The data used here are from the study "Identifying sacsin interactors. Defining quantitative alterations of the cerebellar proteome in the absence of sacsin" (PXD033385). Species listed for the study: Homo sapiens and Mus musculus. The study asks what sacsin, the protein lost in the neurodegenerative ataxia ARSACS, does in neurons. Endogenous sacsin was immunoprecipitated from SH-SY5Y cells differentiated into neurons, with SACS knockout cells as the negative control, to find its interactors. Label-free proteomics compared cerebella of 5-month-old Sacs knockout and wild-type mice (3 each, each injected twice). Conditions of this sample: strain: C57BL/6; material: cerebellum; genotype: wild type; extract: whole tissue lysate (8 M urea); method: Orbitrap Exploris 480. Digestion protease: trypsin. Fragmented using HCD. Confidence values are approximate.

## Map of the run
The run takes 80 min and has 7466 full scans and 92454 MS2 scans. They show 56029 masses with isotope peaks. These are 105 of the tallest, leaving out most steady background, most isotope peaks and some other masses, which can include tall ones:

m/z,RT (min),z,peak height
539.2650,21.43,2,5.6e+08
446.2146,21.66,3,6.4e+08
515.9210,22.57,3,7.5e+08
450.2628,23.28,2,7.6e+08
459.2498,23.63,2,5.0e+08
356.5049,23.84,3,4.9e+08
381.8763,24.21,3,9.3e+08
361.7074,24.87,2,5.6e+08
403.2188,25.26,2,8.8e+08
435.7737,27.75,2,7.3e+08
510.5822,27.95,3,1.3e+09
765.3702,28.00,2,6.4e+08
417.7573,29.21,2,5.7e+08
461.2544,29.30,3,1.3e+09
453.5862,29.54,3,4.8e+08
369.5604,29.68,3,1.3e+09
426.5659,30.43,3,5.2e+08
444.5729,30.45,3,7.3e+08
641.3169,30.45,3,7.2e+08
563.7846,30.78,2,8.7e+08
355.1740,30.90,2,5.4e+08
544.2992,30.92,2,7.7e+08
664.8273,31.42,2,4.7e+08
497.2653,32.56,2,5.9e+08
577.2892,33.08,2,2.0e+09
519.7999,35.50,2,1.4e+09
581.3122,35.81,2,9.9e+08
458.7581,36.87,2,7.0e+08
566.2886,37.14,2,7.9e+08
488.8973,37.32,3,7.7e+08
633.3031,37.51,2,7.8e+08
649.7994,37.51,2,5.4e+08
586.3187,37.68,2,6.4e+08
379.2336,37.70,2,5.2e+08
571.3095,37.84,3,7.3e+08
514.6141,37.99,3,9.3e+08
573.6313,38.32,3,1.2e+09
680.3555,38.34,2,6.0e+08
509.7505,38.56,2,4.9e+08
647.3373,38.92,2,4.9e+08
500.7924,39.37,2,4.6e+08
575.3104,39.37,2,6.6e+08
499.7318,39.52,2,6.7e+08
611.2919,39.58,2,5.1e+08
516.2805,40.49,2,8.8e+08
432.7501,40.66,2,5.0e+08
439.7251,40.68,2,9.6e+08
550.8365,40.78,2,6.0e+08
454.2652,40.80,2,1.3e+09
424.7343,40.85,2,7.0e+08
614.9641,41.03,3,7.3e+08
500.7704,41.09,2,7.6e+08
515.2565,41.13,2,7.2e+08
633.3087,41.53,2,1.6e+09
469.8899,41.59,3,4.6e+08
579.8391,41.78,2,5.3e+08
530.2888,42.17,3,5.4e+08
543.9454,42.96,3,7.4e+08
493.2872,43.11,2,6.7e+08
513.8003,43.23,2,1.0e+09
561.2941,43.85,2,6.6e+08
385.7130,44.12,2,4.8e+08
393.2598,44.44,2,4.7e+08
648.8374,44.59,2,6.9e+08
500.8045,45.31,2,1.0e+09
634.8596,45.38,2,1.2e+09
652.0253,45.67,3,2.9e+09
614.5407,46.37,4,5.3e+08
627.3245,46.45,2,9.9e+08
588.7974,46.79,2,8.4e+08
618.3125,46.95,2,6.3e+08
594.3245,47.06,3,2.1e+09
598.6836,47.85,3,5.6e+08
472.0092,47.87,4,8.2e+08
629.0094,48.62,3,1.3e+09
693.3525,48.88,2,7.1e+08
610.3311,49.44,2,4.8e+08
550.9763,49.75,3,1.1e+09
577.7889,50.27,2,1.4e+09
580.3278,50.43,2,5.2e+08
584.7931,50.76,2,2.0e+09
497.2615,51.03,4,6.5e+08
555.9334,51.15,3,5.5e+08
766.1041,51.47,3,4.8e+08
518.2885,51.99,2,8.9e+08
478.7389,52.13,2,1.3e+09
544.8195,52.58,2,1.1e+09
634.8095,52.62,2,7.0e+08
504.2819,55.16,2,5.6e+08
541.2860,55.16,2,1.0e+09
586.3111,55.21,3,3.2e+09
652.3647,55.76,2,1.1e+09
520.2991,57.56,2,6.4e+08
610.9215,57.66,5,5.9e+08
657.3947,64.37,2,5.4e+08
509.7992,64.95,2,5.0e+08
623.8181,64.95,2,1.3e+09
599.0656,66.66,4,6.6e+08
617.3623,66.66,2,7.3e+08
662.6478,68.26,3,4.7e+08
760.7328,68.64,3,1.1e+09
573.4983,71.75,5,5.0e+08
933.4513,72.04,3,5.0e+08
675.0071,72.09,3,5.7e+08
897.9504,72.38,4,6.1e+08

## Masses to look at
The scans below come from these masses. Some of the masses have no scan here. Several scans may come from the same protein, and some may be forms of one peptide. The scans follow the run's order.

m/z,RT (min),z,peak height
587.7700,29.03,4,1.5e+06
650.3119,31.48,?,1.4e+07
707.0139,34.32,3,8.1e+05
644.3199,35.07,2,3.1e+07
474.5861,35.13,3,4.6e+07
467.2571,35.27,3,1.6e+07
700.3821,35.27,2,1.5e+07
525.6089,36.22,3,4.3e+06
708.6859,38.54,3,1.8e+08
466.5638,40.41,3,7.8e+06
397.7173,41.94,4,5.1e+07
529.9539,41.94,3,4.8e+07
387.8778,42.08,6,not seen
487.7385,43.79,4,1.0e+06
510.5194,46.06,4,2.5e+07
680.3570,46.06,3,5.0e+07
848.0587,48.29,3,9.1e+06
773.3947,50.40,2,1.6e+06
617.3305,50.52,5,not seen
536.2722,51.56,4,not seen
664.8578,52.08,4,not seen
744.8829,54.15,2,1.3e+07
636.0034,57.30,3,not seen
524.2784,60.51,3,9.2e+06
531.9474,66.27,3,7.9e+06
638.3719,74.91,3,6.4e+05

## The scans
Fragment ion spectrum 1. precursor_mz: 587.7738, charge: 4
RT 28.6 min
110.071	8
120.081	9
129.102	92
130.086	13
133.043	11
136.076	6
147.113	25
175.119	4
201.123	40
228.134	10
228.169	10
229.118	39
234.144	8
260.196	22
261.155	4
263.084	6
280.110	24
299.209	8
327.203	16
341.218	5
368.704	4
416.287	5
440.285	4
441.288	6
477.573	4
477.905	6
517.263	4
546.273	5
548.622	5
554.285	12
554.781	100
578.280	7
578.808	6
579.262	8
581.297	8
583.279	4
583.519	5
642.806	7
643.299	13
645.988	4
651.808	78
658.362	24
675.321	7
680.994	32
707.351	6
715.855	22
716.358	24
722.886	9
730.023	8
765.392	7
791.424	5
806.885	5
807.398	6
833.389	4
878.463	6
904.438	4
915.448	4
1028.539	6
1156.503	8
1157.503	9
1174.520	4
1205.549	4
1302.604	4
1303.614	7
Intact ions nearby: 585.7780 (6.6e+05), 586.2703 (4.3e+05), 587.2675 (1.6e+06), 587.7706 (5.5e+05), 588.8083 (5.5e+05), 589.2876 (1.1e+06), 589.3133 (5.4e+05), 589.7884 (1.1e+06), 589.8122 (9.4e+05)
Peptide call: C(cam)FSEENHEPLRTQC(cam)ALAASK (very likely, 90%)
Source protein: Vacuolar protein sorting-associated protein 35 (Vps35, Q9EQH3)
Explained peaks: 110.07 is imm H, 120.08 is imm F, 129.10 is y1-H2O, 130.09 is y1-NH3, 133.04 is a1, 147.11 is y1, 234.14 is y2, 280.11 is a2, 327.20 is internal-ALAA, 583.28 is parent-H2O++++, 583.52 is parent-NH3++++, 658.36 is y12++, 680.99 is y18+++, 722.89 is y13++, 730.02 is y19+++, 791.42 is y14++, 904.44 is y16-NH3++

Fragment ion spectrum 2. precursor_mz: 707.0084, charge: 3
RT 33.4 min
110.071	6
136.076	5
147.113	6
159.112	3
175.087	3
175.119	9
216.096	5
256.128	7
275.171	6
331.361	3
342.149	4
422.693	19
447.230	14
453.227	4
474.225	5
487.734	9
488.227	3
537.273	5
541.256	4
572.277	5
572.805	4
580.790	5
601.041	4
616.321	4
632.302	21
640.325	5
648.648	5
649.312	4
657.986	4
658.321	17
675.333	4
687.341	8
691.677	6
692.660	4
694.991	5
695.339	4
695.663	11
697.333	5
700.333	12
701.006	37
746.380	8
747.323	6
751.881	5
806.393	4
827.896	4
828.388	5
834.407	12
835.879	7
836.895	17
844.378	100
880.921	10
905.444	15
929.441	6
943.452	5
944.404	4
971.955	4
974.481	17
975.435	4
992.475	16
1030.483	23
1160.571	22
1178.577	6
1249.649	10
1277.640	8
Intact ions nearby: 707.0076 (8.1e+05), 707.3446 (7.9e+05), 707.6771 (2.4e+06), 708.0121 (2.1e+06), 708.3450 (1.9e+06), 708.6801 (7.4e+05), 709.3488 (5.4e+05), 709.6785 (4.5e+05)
Peptide call: W(ox)REEQTERLEALDANSR (likely, 75%)
Source protein: Clathrin light chain A (Clta, O08585), if the peptide is right
Explained peaks: 175.09 is a1, 175.12 is y1, 342.15 is b2-NH3, 447.23 is y4, 488.23 is b3, 572.81 is y10++, 658.32 is y6-NH3, 675.33 is y6, 701.01 is parent-H2O+++, 746.38 is y7, 751.88 is y13++, 827.90 is b13-H2O++, 828.39 is b13-NH3++, 836.90 is b13++, 880.92 is y15++, 929.44 is b15++

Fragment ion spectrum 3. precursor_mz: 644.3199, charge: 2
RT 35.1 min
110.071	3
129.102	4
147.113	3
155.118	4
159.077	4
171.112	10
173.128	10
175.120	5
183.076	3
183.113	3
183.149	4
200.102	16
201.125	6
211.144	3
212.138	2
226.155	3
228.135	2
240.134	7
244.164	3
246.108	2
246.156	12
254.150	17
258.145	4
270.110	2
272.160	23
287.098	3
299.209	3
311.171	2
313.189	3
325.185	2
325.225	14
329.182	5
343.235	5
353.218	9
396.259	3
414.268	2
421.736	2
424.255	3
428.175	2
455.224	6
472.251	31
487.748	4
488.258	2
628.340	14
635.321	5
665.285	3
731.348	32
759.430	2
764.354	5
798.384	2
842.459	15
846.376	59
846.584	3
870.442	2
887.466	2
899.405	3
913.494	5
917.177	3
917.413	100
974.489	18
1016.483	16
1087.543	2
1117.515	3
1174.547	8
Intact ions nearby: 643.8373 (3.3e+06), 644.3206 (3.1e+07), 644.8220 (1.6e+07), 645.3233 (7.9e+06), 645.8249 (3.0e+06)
Peptide call: LGTVADCGVPEAR (near certain, 99%)
Source protein: Succinate-semialdehyde dehydrogenase, mitochondrial (Aldh5a1, Q8BWF0)
Explained peaks: 159.08 is internal-GT, 171.11 is b2, 173.13 is internal-TV-CO, 175.12 is y1, 183.11 is internal-TV-H2O, 201.13 is internal-TV, 240.13 is internal-GTV-H2O, 244.16 is a3, 246.16 is y2, 254.15 is b3-H2O, 258.15 is internal-GTV, 272.16 is b3, 329.18 is internal-GTVA, 353.22 is b4-H2O, 424.26 is b5-H2O, 455.22 is y4-NH3, 472.25 is y4, 628.34 is y6, 635.32 is parent-H2O++, 731.35 is y7, 798.38 is b9-H2O, 846.38 is y8, 899.41 is y9-H2O, 917.41 is y9, 1016.48 is y10, 1174.55 is y12

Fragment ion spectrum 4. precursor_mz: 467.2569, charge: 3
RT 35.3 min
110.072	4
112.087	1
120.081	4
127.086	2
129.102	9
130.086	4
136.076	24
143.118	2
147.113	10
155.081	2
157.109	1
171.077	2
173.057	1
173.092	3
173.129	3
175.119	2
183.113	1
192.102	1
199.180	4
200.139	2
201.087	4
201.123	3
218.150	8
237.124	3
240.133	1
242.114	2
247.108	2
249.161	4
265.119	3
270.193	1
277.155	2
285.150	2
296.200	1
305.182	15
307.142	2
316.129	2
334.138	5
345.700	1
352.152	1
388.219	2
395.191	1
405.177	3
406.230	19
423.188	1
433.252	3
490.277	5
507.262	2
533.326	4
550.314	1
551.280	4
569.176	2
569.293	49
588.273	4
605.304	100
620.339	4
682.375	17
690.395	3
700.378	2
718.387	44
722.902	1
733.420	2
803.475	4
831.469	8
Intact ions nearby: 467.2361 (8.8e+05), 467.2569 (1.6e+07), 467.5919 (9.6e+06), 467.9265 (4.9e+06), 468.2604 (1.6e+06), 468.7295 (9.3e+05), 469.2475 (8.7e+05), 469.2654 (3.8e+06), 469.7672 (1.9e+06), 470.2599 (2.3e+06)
Peptide call: RIYGDIIYTSAK (near certain, 99%)
Source protein: Succinate-semialdehyde dehydrogenase, mitochondrial (Aldh5a1, Q8BWF0)
Explained peaks: 112.09 is imm R-NH3, 127.09 is b2-NH3++, 129.10 is y1-H2O, 130.09 is y1-NH3, 136.08 is imm Y, 147.11 is y1, 173.06 is internal-GD, 200.14 is y2-H2O, 201.12 is y2-NH3, 218.15 is y2, 237.12 is internal-YT-CO, 247.11 is internal-YT-H2O, 249.16 is internal-IY-CO, 265.12 is internal-YT, 270.19 is b2, 277.16 is internal-IY, 285.15 is y5++, 305.18 is y3, 334.14 is internal-YTS-H2O, 352.15 is internal-YTS, 388.22 is y4-H2O, 406.23 is y4, 423.19 is internal-YTSA, 433.25 is b3, 490.28 is b4, 551.28 is y5-H2O, 569.29 is y5, 588.27 is b5-NH3, 605.30 is b5, 682.38 is y6, 690.40 is a6, 700.38 is b6-H2O, 718.39 is b6, 803.48 is a7, 831.47 is b7

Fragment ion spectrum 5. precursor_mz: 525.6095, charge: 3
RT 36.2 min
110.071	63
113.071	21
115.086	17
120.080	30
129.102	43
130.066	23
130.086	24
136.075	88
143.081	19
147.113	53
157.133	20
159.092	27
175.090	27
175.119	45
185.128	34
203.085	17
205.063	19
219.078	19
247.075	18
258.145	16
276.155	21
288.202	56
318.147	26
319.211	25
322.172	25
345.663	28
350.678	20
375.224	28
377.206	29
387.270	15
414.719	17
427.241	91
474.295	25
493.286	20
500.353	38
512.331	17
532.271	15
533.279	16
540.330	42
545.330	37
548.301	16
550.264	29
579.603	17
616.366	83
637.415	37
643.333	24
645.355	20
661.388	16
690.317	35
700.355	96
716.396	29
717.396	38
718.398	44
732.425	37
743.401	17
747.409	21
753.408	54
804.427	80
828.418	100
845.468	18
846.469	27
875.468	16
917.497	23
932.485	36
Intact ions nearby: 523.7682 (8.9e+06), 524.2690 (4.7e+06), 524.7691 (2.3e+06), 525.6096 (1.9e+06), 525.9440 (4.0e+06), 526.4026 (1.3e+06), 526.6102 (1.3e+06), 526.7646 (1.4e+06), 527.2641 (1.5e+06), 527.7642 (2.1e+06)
Peptide call: RAAQLCGAGMAAVVEK (near certain, 99%)
Source protein: Hexokinase-1 (Hk1, P17710)
Explained peaks: 115.09 is internal-AA-CO, 129.10 is y1-H2O, 130.07 is y2-NH3++, 130.09 is y1-NH3, 143.08 is internal-AA, 147.11 is y1, 175.09 is internal-MA-CO, 203.09 is internal-MA, 258.15 is y2-H2O, 276.16 is y2, 322.17 is b6++, 350.68 is b7++, 375.22 is y3, 427.24 is b4, 474.30 is y4, 512.33 is a5, 540.33 is b5, 545.33 is y5, 616.37 is y6, 643.33 is b6, 700.36 is b7, 747.41 is y7, 804.43 is y8, 828.42 is b9, 875.47 is y9, 932.49 is y10

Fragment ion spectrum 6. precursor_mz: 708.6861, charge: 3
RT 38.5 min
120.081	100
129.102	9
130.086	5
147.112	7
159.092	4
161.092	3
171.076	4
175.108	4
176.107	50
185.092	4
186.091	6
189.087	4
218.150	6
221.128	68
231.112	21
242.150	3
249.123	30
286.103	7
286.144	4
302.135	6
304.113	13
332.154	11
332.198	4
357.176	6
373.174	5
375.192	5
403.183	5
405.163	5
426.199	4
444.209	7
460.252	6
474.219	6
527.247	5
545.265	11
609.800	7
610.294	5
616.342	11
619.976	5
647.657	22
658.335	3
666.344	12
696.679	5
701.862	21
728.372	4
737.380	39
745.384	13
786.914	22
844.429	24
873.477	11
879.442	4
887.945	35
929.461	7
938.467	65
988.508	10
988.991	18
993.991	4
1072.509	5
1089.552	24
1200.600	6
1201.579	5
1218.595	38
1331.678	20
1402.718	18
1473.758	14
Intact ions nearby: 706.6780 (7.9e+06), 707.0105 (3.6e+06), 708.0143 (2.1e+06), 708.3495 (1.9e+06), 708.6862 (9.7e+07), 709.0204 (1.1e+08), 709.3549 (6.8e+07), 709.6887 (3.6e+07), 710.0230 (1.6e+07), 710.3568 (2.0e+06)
Peptide call: FTTSDVAAIETDKEGVQNAK (near certain, 99%)
Source protein: Hexokinase-1 (Hk1, P17710)
Explained peaks: 120.08 is imm F, 129.10 is y1-H2O, 130.09 is y1-NH3, 147.11 is y1, 161.09 is internal-TS-CO, 171.08 is internal-TS-H2O, 189.09 is internal-TS, 218.15 is y2, 221.13 is a2, 231.11 is b2-H2O, 242.15 is internal-VAA, 249.12 is b2, 286.10 is internal-TSD-H2O, 302.14 is internal-SDV, 304.11 is internal-TSD, 357.18 is internal-DVAA, 373.17 is internal-DKE, 403.18 is internal-TSDV, 405.16 is internal-TTSD, 460.25 is y4, 474.22 is internal-ETDK, 609.80 is y11++, 616.34 is y6, 666.34 is y12++, 701.86 is y13++, 737.38 is y14++, 745.38 is y7, 786.91 is y15++, 844.43 is y16++, 873.48 is y8, 887.95 is y17++, 929.46 is y18-H2O++, 938.47 is y18++, 988.51 is y9, 988.99 is y19++, 1089.55 is y10, 1201.58 is y11-NH3, 1218.60 is y11, 1331.68 is y12, 1402.72 is y13, 1473.76 is y14

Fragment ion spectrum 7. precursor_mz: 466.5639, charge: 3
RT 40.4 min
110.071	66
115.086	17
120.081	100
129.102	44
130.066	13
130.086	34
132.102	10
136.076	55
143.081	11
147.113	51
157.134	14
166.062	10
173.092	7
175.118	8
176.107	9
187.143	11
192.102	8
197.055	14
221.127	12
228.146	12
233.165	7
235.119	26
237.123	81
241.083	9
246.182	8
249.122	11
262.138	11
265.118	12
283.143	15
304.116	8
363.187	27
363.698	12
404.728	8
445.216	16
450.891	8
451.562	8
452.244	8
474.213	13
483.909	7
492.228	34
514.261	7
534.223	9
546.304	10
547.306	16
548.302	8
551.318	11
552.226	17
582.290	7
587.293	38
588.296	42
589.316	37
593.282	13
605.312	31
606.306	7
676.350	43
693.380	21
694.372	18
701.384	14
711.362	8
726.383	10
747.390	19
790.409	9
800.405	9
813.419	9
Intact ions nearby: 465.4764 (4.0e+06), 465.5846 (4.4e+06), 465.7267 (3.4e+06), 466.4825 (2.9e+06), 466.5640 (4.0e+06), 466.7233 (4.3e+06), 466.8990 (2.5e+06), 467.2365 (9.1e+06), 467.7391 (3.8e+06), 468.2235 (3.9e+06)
Against scan 6, the neutral mass is about 726.37 Da lighter. Shared peaks include scan 6's b2 and y1. Shifted by that mass: that scan's y9 to 262.14 (y2 here), y10 to 363.19 (y3 here), y11 to 492.23 (y4 here), y12 to 605.31 (y5 here), y13 to 676.35 (y6 here).
Peptide call: FTTSDVAAIETDK (near certain, 99%)
Source protein: Hexokinase-1 (Hk1, P17710)
Explained peaks: 120.08 is imm F, 129.10 is y1-H2O, 130.09 is y1-NH3, 147.11 is y1, 173.09 is y3-H2O++, 221.13 is a2, 249.12 is b2, 262.14 is y2, 363.19 is y3, 474.21 is y4-H2O, 492.23 is y4, 534.22 is b5-H2O, 552.23 is b5, 605.31 is y5, 676.35 is y6, 747.39 is y7

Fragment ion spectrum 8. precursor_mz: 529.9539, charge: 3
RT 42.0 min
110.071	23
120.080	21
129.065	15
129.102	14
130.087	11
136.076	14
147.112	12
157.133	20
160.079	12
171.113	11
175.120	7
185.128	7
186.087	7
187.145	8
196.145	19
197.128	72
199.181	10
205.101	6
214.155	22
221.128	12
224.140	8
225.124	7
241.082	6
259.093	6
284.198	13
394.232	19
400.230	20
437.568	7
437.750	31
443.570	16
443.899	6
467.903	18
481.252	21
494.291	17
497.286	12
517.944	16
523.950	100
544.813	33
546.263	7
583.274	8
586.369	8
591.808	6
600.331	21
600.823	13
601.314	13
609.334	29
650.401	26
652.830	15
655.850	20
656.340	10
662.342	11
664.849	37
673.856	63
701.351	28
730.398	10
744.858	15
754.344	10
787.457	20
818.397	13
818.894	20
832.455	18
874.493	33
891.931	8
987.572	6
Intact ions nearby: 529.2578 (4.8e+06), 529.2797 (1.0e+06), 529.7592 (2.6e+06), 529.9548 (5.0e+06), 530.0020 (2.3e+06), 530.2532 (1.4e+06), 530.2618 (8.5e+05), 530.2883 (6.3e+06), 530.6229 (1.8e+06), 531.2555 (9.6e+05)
Peptide call: QIEETLSHFRLSK (near certain, 99%)
Source protein: Hexokinase-1 (Hk1, P17710)
Explained peaks: 110.07 is imm H, 120.08 is imm F, 129.10 is y1-H2O, 130.09 is y1-NH3, 147.11 is y1, 214.16 is a2, 224.14 is b2-H2O, 225.12 is b2-NH3, 241.08 is internal-EE-H2O, 259.09 is internal-EE, 394.23 is y6++, 437.75 is y7++, 494.29 is y8++, 523.95 is parent-H2O+++, 544.81 is y9++, 583.27 is b5-H2O, 600.33 is y10-H2O++, 600.82 is y10-NH3++, 609.33 is y10++, 650.40 is y5, 664.85 is y11-H2O++, 673.86 is y11++, 730.40 is y12++, 787.46 is y6, 874.49 is y7, 987.57 is y8

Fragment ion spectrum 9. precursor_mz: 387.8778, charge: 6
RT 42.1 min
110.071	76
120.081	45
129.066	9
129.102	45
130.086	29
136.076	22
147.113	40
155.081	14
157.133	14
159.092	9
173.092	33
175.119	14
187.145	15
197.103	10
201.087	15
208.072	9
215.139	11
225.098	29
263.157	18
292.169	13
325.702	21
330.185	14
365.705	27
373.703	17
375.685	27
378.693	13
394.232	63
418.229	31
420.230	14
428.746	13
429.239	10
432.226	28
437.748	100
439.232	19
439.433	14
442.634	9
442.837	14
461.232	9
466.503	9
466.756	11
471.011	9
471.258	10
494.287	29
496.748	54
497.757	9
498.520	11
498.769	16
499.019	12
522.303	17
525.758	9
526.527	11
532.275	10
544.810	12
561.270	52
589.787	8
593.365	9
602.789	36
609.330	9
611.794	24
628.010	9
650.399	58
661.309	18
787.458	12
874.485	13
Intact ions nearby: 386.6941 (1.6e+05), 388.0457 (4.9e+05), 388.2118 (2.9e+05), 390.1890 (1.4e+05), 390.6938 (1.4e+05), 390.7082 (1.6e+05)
Relative to scan 8, the neutral mass is about 734.38 Da heavier. The peaks in common include that scan's y5, y6, y6++, y7, y7++, y8++, y9++ and y10++.
Peptide call: LAEQHRQIEETLSHFRLSK (very likely, 90%)
Source protein: Hexokinase-1 (Hk1, P17710)
Explained peaks: 110.07 is imm H, 120.08 is imm F, 129.10 is y1-H2O, 130.09 is y1-NH3, 147.11 is y1, 157.13 is a2, 173.09 is internal-AE-CO, 187.15 is internal-TL-CO, 197.10 is internal-SH-CO, 201.09 is internal-AE, 215.14 is internal-TL, 225.10 is internal-SH, 263.16 is y6+++, 292.17 is y7+++, 325.70 is y5++, 394.23 is y6++, 428.75 is y7-H2O++, 429.24 is y7-NH3++, 432.23 is b7++, 437.75 is y7++, 439.23 is internal-TLSH, 494.29 is y8++, 544.81 is y9++, 561.27 is b5-H2O, 609.33 is y10++, 650.40 is y5, 787.46 is y6, 874.49 is y7

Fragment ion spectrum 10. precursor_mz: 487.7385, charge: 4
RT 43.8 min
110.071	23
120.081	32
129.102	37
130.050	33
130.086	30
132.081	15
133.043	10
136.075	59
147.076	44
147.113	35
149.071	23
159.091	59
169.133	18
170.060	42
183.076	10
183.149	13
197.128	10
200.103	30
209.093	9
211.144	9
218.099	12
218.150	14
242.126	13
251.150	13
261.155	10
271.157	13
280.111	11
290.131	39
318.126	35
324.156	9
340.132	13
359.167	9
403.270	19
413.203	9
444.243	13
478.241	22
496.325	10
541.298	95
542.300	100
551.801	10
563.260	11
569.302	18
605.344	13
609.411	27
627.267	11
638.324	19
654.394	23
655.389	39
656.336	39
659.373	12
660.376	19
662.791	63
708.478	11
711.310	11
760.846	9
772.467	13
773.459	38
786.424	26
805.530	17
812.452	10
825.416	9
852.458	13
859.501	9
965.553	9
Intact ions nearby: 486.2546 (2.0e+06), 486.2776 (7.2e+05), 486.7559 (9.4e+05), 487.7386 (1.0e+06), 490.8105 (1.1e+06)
Peptide call: WQNVHFHC(cam)SGAPVAPLQ (very likely, 90%)
Source protein: Calcium/calmodulin-dependent protein kinase type II subunit beta (Camk2b, P28652)
Explained peaks: 110.07 is imm H, 120.08 is imm F, 130.05 is y1-NH3, 133.04 is imm C(cam), 147.08 is y1, 159.09 is imm W, 324.16 is b5-H2O++, 627.27 is b10++, 662.79 is b11++, 711.31 is b12++, 760.85 is b13++

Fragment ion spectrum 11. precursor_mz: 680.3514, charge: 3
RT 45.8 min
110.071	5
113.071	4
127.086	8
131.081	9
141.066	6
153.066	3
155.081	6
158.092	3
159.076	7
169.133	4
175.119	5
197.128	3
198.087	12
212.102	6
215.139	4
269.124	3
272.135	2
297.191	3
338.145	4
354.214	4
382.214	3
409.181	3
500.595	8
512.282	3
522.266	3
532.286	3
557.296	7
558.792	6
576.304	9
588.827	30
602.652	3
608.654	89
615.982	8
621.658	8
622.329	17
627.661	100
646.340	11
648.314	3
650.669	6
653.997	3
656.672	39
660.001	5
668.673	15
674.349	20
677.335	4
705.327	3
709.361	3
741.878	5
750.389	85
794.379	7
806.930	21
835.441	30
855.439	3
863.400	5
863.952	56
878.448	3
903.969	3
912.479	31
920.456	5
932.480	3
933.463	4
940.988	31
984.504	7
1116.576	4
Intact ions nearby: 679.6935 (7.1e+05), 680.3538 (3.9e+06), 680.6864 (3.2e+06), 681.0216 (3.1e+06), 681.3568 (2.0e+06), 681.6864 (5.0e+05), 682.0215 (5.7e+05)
Peptide call: ASGPGGLHADLLRGDSFVGGR (near certain, 99%)
Source protein: Succinate-semialdehyde dehydrogenase, mitochondrial (Aldh5a1, Q8BWF0)
Explained peaks: 110.07 is imm H, 127.09 is internal-GP-CO, 131.08 is a2, 141.07 is b2-H2O, 155.08 is internal-GP, 158.09 is y1-NH3, 159.08 is b2, 175.12 is y1, 198.09 is b3-H2O, 212.10 is internal-GPG, 269.12 is internal-GPGG, 272.14 is y3-NH3, 409.18 is b6-H2O, 522.27 is b7-H2O, 532.29 is y10++, 588.83 is y11++, 608.65 is y18+++, 622.33 is y6, 627.66 is y19+++, 646.34 is y12++, 656.67 is y20+++, 674.35 is parent-H2O+++, 677.34 is b8, 709.36 is b15++, 741.88 is y14-NH3++, 750.39 is y14++, 794.38 is y8, 806.93 is y15++, 835.44 is y16++, 855.44 is y17-NH3++, 863.40 is b10, 863.95 is y17++, 903.97 is y18-NH3++, 912.48 is y18++, 940.99 is y19++, 984.50 is y20++

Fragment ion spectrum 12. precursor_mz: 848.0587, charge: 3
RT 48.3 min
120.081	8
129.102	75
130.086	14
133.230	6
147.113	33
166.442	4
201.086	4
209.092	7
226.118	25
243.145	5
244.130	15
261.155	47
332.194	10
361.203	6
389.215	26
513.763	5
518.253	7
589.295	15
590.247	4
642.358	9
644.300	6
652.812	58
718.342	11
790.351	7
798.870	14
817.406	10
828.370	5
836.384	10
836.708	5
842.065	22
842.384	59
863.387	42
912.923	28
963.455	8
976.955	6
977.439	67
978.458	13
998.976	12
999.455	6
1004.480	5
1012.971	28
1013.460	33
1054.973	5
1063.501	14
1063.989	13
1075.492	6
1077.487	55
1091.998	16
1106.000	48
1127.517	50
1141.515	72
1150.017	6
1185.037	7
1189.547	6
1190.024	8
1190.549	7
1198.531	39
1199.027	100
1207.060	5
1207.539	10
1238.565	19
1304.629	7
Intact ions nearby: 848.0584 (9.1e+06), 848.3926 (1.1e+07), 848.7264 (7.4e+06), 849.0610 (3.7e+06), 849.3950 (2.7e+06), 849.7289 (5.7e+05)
Peptide call: FGRNFFTRYDYEEVEAEGANK (near certain, 99%)
Source protein: Phosphoglucomutase-1 (Pgm1, Q9D0F9)
Explained peaks: 120.08 is imm F, 129.10 is y1-H2O, 130.09 is y1-NH3, 147.11 is y1, 201.09 is internal-EA, 243.15 is y2-H2O, 244.13 is y2-NH3, 261.16 is y2, 332.19 is y3, 361.20 is b3, 389.22 is y4, 513.76 is b8++, 518.25 is y5, 589.30 is y6, 644.30 is b10-NH3++, 652.81 is b10++, 718.34 is y7, 790.35 is b12-NH3++, 798.87 is b12++, 817.41 is y8, 828.37 is y14-NH3++, 842.07 is parent-H2O+++, 842.38 is parent-NH3+++, 863.39 is b13++, 912.92 is b14++, 977.44 is b15++, 1012.97 is b16++, 1075.49 is y10, 1077.49 is b17++, 1106.00 is b18++, 1141.52 is b19++, 1189.55 is b20-H2O++, 1190.02 is b20-NH3++, 1198.53 is b20++, 1199.03 is b20++ iso1, 1238.57 is y11, 1304.63 is b10

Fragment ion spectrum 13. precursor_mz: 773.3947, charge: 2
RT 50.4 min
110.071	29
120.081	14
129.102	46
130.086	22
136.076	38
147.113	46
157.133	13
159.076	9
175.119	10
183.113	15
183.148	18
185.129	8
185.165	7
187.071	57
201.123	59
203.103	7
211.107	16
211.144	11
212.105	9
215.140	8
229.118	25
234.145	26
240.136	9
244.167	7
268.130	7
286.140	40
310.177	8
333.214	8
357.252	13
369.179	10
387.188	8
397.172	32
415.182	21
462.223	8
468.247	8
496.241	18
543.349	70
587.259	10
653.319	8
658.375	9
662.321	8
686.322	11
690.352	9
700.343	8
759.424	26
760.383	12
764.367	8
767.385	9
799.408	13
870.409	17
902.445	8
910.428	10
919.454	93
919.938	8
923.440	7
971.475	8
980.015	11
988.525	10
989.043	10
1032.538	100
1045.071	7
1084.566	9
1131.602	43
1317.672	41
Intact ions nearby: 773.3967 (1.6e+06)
Peptide call: EVGEVLC(cam)TDPLVSK (near certain, 99%)
Source protein: Succinate-semialdehyde dehydrogenase, mitochondrial (Aldh5a1, Q8BWF0)
Explained peaks: 129.10 is y1-H2O, 130.09 is y1-NH3, 147.11 is y1, 159.08 is internal-GE-CO, 183.15 is internal-PL-CO, 187.07 is internal-GE, 201.12 is a2, 211.11 is b2-H2O, 211.14 is internal-PL, 229.12 is b2, 234.15 is y2, 268.13 is b3-H2O, 286.14 is b3, 333.21 is y3, 387.19 is a4, 397.17 is b4-H2O, 415.18 is b4, 496.24 is b5-H2O, 543.35 is y5, 658.38 is y6, 759.42 is y7, 870.41 is b8-H2O, 919.45 is y8, 1032.54 is y9, 1131.60 is y10, 1317.67 is y12

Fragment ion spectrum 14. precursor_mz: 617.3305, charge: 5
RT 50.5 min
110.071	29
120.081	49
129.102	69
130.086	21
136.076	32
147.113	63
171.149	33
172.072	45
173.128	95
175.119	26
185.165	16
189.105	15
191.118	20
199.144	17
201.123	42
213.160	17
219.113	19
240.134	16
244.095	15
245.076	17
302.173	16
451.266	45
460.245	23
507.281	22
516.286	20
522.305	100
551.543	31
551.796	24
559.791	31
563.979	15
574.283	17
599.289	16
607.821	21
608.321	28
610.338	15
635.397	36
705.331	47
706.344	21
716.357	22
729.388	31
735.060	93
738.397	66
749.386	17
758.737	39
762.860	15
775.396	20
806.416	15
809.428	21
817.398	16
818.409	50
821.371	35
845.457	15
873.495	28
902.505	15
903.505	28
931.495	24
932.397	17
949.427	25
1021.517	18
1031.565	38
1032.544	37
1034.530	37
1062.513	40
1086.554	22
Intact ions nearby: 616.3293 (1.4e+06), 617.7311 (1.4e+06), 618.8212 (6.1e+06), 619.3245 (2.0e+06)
Peptide call: NSKPIHTTILNPHVHVIGEDAACIAYIR (very likely, 90%)
Source protein: Calcium/calmodulin-dependent protein kinase type II subunit beta (Camk2b, P28652) (or a close relative)
Explained peaks: 110.07 is imm H, 136.08 is imm Y, 175.12 is y1, 451.27 is y3, 522.31 is y4, 563.98 is b15+++, 610.34 is b11++, 635.40 is y5, 735.06 is b20+++, 738.40 is y6, 758.74 is b21+++, 806.42 is y15-H2O++, 809.43 is y7, 845.46 is b15++

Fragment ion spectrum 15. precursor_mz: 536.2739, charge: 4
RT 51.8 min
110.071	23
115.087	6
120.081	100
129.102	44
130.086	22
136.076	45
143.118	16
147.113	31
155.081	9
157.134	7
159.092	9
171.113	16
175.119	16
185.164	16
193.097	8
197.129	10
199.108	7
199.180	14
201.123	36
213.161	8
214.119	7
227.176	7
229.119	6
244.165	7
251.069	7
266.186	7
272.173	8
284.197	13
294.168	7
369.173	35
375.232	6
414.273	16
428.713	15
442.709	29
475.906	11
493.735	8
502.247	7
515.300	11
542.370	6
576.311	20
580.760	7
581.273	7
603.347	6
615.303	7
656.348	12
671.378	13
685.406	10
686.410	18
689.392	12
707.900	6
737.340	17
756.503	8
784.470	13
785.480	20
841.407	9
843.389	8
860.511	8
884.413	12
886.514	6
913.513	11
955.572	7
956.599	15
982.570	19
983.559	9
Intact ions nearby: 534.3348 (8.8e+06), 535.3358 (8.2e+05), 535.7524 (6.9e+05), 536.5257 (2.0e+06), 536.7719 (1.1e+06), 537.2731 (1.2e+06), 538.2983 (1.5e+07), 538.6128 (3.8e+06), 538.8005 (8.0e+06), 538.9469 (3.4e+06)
Peptide call: no peptide assigned

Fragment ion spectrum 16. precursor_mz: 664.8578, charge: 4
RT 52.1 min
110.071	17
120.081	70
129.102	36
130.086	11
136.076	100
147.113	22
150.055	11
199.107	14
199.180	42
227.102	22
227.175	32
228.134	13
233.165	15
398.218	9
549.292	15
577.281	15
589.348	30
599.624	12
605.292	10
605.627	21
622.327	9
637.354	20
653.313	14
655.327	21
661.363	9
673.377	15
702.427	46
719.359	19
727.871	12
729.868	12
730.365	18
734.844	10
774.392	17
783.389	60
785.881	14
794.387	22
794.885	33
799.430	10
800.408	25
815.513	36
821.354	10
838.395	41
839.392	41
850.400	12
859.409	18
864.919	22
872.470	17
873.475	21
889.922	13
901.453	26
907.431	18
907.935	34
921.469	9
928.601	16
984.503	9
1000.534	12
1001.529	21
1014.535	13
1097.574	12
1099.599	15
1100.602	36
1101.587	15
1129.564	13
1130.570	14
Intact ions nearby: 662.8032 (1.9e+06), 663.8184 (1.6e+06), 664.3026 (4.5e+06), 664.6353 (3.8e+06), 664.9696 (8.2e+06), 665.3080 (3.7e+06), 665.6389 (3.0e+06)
Peptide call: FIHLLRSDDPDQQYLILNTARK (near certain, 99%)
Source protein: Vacuolar protein sorting-associated protein 35 (Vps35, Q9EQH3)
Explained peaks: 110.07 is imm H, 120.08 is imm F, 129.10 is y1-H2O, 130.09 is y1-NH3, 136.08 is imm Y, 147.11 is y1, 233.17 is a2, 398.22 is b3, 549.29 is b9++, 589.35 is y5, 655.33 is b11++, 702.43 is y6, 719.36 is b12++, 774.39 is b13-H2O++, 783.39 is b13++, 799.43 is y20+++, 815.51 is y7, 864.92 is b14++, 921.47 is b15++, 928.60 is y8, 1097.57 is b9

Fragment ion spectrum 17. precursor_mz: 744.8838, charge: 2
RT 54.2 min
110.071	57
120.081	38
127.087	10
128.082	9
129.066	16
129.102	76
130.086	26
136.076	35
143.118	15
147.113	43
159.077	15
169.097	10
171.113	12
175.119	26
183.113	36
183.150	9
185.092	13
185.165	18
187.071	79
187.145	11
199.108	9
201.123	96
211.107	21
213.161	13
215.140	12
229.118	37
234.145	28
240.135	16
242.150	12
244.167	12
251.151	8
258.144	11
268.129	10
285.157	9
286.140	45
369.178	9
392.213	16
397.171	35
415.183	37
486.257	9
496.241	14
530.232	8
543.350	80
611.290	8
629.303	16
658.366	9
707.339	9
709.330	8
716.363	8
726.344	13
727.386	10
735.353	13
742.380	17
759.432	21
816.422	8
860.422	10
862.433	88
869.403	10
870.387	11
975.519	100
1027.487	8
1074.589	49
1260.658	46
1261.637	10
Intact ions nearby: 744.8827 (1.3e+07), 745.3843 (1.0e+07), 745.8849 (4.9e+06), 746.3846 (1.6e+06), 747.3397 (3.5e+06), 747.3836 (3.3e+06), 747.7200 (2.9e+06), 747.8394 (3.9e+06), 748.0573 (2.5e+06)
Compared with scan 13, this peptide measures about 57.02 Da lighter. Recurring here: that scan's b2, b3, b4, y1, y2, y5 and y7. Shifted by that mass: scan 13's y8 to 862.43, y9 to 975.52, y10 to 1074.59, y12 to 1260.66.
Peptide call: EVGEVLCTDPLVSK (near certain, 99%)
Source protein: Succinate-semialdehyde dehydrogenase, mitochondrial (Aldh5a1, Q8BWF0)
Explained peaks: 129.10 is y1-H2O, 130.09 is y1-NH3, 147.11 is y1, 159.08 is internal-GE-CO, 185.17 is internal-VL-CO, 187.07 is internal-GE, 201.12 is a2, 211.11 is b2-H2O, 213.16 is internal-VL, 229.12 is b2, 234.15 is y2, 258.14 is a3, 268.13 is b3-H2O, 286.14 is b3, 397.17 is b4-H2O, 415.18 is b4, 496.24 is b5-H2O, 543.35 is y5, 759.43 is y7, 862.43 is y8, 975.52 is y9, 1074.59 is y10, 1260.66 is y12

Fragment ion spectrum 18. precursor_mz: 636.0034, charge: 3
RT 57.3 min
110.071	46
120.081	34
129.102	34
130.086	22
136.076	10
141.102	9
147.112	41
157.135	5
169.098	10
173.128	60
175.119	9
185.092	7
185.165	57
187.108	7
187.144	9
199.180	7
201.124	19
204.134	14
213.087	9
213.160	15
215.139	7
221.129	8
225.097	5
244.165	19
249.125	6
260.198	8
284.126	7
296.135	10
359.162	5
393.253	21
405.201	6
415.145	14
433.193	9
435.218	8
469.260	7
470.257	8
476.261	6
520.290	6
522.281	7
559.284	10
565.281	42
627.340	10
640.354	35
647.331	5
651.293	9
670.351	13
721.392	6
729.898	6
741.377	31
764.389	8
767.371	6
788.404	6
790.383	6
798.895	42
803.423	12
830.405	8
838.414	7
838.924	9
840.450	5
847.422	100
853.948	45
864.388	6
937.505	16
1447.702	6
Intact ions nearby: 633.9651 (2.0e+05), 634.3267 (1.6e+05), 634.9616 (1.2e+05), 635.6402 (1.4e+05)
Peptide call: LVPDSDVRFLLSESGSGK (near certain, 99%)
Source protein: Hexokinase-1 (Hk1, P17710)
Explained peaks: 120.08 is imm F, 129.10 is y1-H2O, 130.09 is y1-NH3, 147.11 is y1, 173.13 is internal-LS-CO, 185.09 is internal-PD-CO, 185.17 is a2, 187.11 is y2-NH3, 201.12 is internal-LS, 204.13 is y2, 213.09 is internal-PD, 213.16 is b2, 415.15 is internal-PDSD, 435.22 is y5, 565.28 is y16+++, 640.35 is y12++, 651.29 is y7, 741.38 is y14++, 790.38 is y15-NH3++, 798.90 is y15++, 838.41 is y16-H2O++, 847.42 is y16++

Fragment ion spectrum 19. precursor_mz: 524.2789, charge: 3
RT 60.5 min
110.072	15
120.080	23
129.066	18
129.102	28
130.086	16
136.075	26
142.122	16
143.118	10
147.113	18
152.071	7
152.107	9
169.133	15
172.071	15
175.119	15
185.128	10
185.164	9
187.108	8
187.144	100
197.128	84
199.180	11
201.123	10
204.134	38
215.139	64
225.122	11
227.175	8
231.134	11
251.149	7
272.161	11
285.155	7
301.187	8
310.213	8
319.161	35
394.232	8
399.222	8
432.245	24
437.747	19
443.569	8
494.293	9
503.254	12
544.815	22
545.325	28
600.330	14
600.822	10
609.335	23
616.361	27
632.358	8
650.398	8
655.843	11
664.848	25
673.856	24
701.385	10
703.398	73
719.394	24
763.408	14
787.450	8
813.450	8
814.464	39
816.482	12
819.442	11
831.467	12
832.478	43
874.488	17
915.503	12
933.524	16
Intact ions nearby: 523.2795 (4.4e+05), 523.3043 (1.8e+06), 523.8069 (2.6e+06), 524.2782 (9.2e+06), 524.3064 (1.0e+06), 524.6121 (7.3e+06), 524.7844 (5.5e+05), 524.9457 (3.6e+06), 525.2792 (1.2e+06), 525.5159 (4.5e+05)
Relative to scan 8, the neutral mass is about 17.02 Da lighter. The peaks in common include that scan's y6, y6++, y7, y7++, y8++, y9++, y10++ and y11++.
Peptide call: (pyro)-QIEETLSHFRLSK (near certain, 99%)
Source protein: Hexokinase-1 (Hk1, P17710)
Explained peaks: 110.07 is imm H, 120.08 is imm F, 129.10 is y1-H2O, 130.09 is y1-NH3, 147.11 is y1, 197.13 is a2, 225.12 is b2, 394.23 is y6++, 437.75 is y7++, 494.29 is y8++, 544.82 is y9++, 600.33 is y10-H2O++, 600.82 is y10-NH3++, 609.34 is y10++, 650.40 is y5, 664.85 is y11-H2O++, 673.86 is y11++, 787.45 is y6, 874.49 is y7

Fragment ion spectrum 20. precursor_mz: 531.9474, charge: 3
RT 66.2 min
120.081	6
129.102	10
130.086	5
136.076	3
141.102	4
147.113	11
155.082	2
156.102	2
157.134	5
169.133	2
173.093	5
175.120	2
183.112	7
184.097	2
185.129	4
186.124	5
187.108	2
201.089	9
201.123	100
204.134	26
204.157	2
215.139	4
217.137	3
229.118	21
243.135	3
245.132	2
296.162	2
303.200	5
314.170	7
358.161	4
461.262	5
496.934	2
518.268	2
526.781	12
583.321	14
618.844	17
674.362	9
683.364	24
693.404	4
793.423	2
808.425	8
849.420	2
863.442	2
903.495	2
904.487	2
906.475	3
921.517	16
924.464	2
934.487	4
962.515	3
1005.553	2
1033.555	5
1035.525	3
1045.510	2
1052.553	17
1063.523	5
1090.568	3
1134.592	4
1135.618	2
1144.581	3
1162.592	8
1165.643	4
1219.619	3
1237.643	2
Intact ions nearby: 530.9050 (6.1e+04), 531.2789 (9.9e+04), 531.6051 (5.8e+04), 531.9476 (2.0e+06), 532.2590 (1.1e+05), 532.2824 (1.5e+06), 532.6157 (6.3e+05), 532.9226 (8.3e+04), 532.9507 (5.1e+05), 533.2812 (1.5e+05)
Peptide call: DLEALMLDRSFVGK (near certain, 99%)
Source protein: Phosphoglucomutase-1 (Pgm1, Q9D0F9)
Explained peaks: 120.08 is imm F, 129.10 is y1-H2O, 130.09 is y1-NH3, 147.11 is y1, 157.13 is internal-AL-CO, 173.09 is internal-EA-CO, 185.13 is internal-AL, 186.12 is y2-H2O, 187.11 is y2-NH3, 201.09 is internal-EA, 201.12 is a2, 204.13 is y2, 215.14 is internal-LE-CO, 217.14 is internal-LM-CO, 229.12 is b2, 243.14 is internal-LE, 245.13 is internal-LM, 296.16 is internal-LEA-H2O, 303.20 is y3, 314.17 is internal-LEA, 358.16 is b3, 461.26 is y8++, 518.27 is y9-NH3++, 526.78 is y9++, 583.32 is y10++, 618.84 is y11++, 674.36 is y12-H2O++, 683.36 is y12++, 693.40 is y6, 808.43 is y7, 903.50 is y8-H2O, 904.49 is y8-NH3, 921.52 is y8, 1035.53 is y9-NH3, 1052.55 is y9, 1144.58 is b10, 1165.64 is y10

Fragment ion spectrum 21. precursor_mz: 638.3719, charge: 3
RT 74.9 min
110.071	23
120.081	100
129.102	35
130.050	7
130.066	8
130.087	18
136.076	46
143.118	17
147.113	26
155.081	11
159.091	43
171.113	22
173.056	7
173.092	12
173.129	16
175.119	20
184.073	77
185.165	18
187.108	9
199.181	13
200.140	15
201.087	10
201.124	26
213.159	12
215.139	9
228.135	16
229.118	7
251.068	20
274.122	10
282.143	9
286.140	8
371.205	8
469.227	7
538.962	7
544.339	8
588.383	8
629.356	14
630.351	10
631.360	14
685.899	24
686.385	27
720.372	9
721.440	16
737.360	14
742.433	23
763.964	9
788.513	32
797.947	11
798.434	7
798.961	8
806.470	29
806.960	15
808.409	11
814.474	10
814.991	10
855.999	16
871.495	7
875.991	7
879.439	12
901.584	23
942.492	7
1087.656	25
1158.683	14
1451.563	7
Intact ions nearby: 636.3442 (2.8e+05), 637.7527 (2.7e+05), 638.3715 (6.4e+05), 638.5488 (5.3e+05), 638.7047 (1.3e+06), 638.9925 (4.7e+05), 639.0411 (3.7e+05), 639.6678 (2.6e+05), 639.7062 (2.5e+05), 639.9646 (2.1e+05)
Peptide call: DGLWAVLAWLSILATRK (near certain, 99%)
Source protein: Phosphoglucomutase-1 (Pgm1, Q9D0F9)
Explained peaks: 129.10 is y1-H2O, 130.09 is y1-NH3, 147.11 is y1, 159.09 is imm W, 173.06 is b2, 286.14 is b3, 371.21 is internal-LWA, 544.34 is y9++, 588.38 is y5, 721.44 is y13++, 788.51 is y7, 814.47 is y14++, 901.58 is y8, 1087.66 is y9, 1158.68 is y10

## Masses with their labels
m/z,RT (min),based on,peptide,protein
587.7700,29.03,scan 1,C(cam)FSEENHEPLRTQC(cam)ALAASK,Vps35
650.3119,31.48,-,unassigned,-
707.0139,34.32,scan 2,W(ox)REEQTERLEALDANSR (uncertain),"Clta, if the peptide is right"
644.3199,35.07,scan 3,LGTVADCGVPEAR,Aldh5a1
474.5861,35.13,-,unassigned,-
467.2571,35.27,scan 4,RIYGDIIYTSAK,Aldh5a1
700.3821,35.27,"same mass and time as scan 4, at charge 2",RIYGDIIYTSAK,Aldh5a1
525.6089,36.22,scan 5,RAAQLCGAGMAAVVEK,Hk1
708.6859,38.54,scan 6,FTTSDVAAIETDKEGVQNAK,Hk1
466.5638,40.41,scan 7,FTTSDVAAIETDK,Hk1
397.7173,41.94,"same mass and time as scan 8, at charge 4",QIEETLSHFRLSK,Hk1
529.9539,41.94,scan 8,QIEETLSHFRLSK,Hk1
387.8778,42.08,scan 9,LAEQHRQIEETLSHFRLSK,Hk1
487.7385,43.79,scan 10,WQNVHFHC(cam)SGAPVAPLQ,Camk2b
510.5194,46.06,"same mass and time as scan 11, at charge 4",ASGPGGLHADLLRGDSFVGGR,Aldh5a1
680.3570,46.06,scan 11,ASGPGGLHADLLRGDSFVGGR,Aldh5a1
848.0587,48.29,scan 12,FGRNFFTRYDYEEVEAEGANK,Pgm1
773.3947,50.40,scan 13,EVGEVLC(cam)TDPLVSK,Aldh5a1
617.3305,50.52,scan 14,NSKPIHTTILNPHVHVIGEDAACIAYIR,Camk2b (or a close relative)
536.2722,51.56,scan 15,unassigned,-
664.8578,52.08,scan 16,FIHLLRSDDPDQQYLILNTARK,Vps35
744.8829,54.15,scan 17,EVGEVLCTDPLVSK,Aldh5a1
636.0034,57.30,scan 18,LVPDSDVRFLLSESGSGK,Hk1
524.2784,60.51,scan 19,(pyro)-QIEETLSHFRLSK,Hk1
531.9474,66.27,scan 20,DLEALMLDRSFVGK,Pgm1
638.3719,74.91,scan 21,DGLWAVLAWLSILATRK,Pgm1

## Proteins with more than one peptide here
- Scans 1 and 16: 2 peptides of Vacuolar protein sorting-associated protein 35 (Vps35, Q9EQH3). These scans cover residues 494-515 and 640-659 of its 796 residues.
- Scans 3, 4, 11, 13 and 17: 4 peptides of Succinate-semialdehyde dehydrogenase, mitochondrial (Aldh5a1, Q8BWF0). These scans cover residues 36-56, 75-87, 161-172 and 254-267 of its 523 residues.
- Scans 5, 6, 7, 8, 9, 18 and 19: 6 peptides of Hexokinase-1 (Hk1, P17710). These scans cover residues 390-409, 490-507, 519-537 and 885-900 of its 974 residues.
- Scans 10 and 14: 2 peptides of Calcium/calmodulin-dependent protein kinase type II subunit beta (Camk2b, P28652). These scans cover residues 470-497 and 526-542 of its 542 residues. 1 of the peptides could also come from a close relative.
- Scans 12, 20 and 21: 3 peptides of Phosphoglucomutase-1 (Pgm1, Q9D0F9). These scans cover residues 390-406, 420-440 and 444-457 of its 562 residues.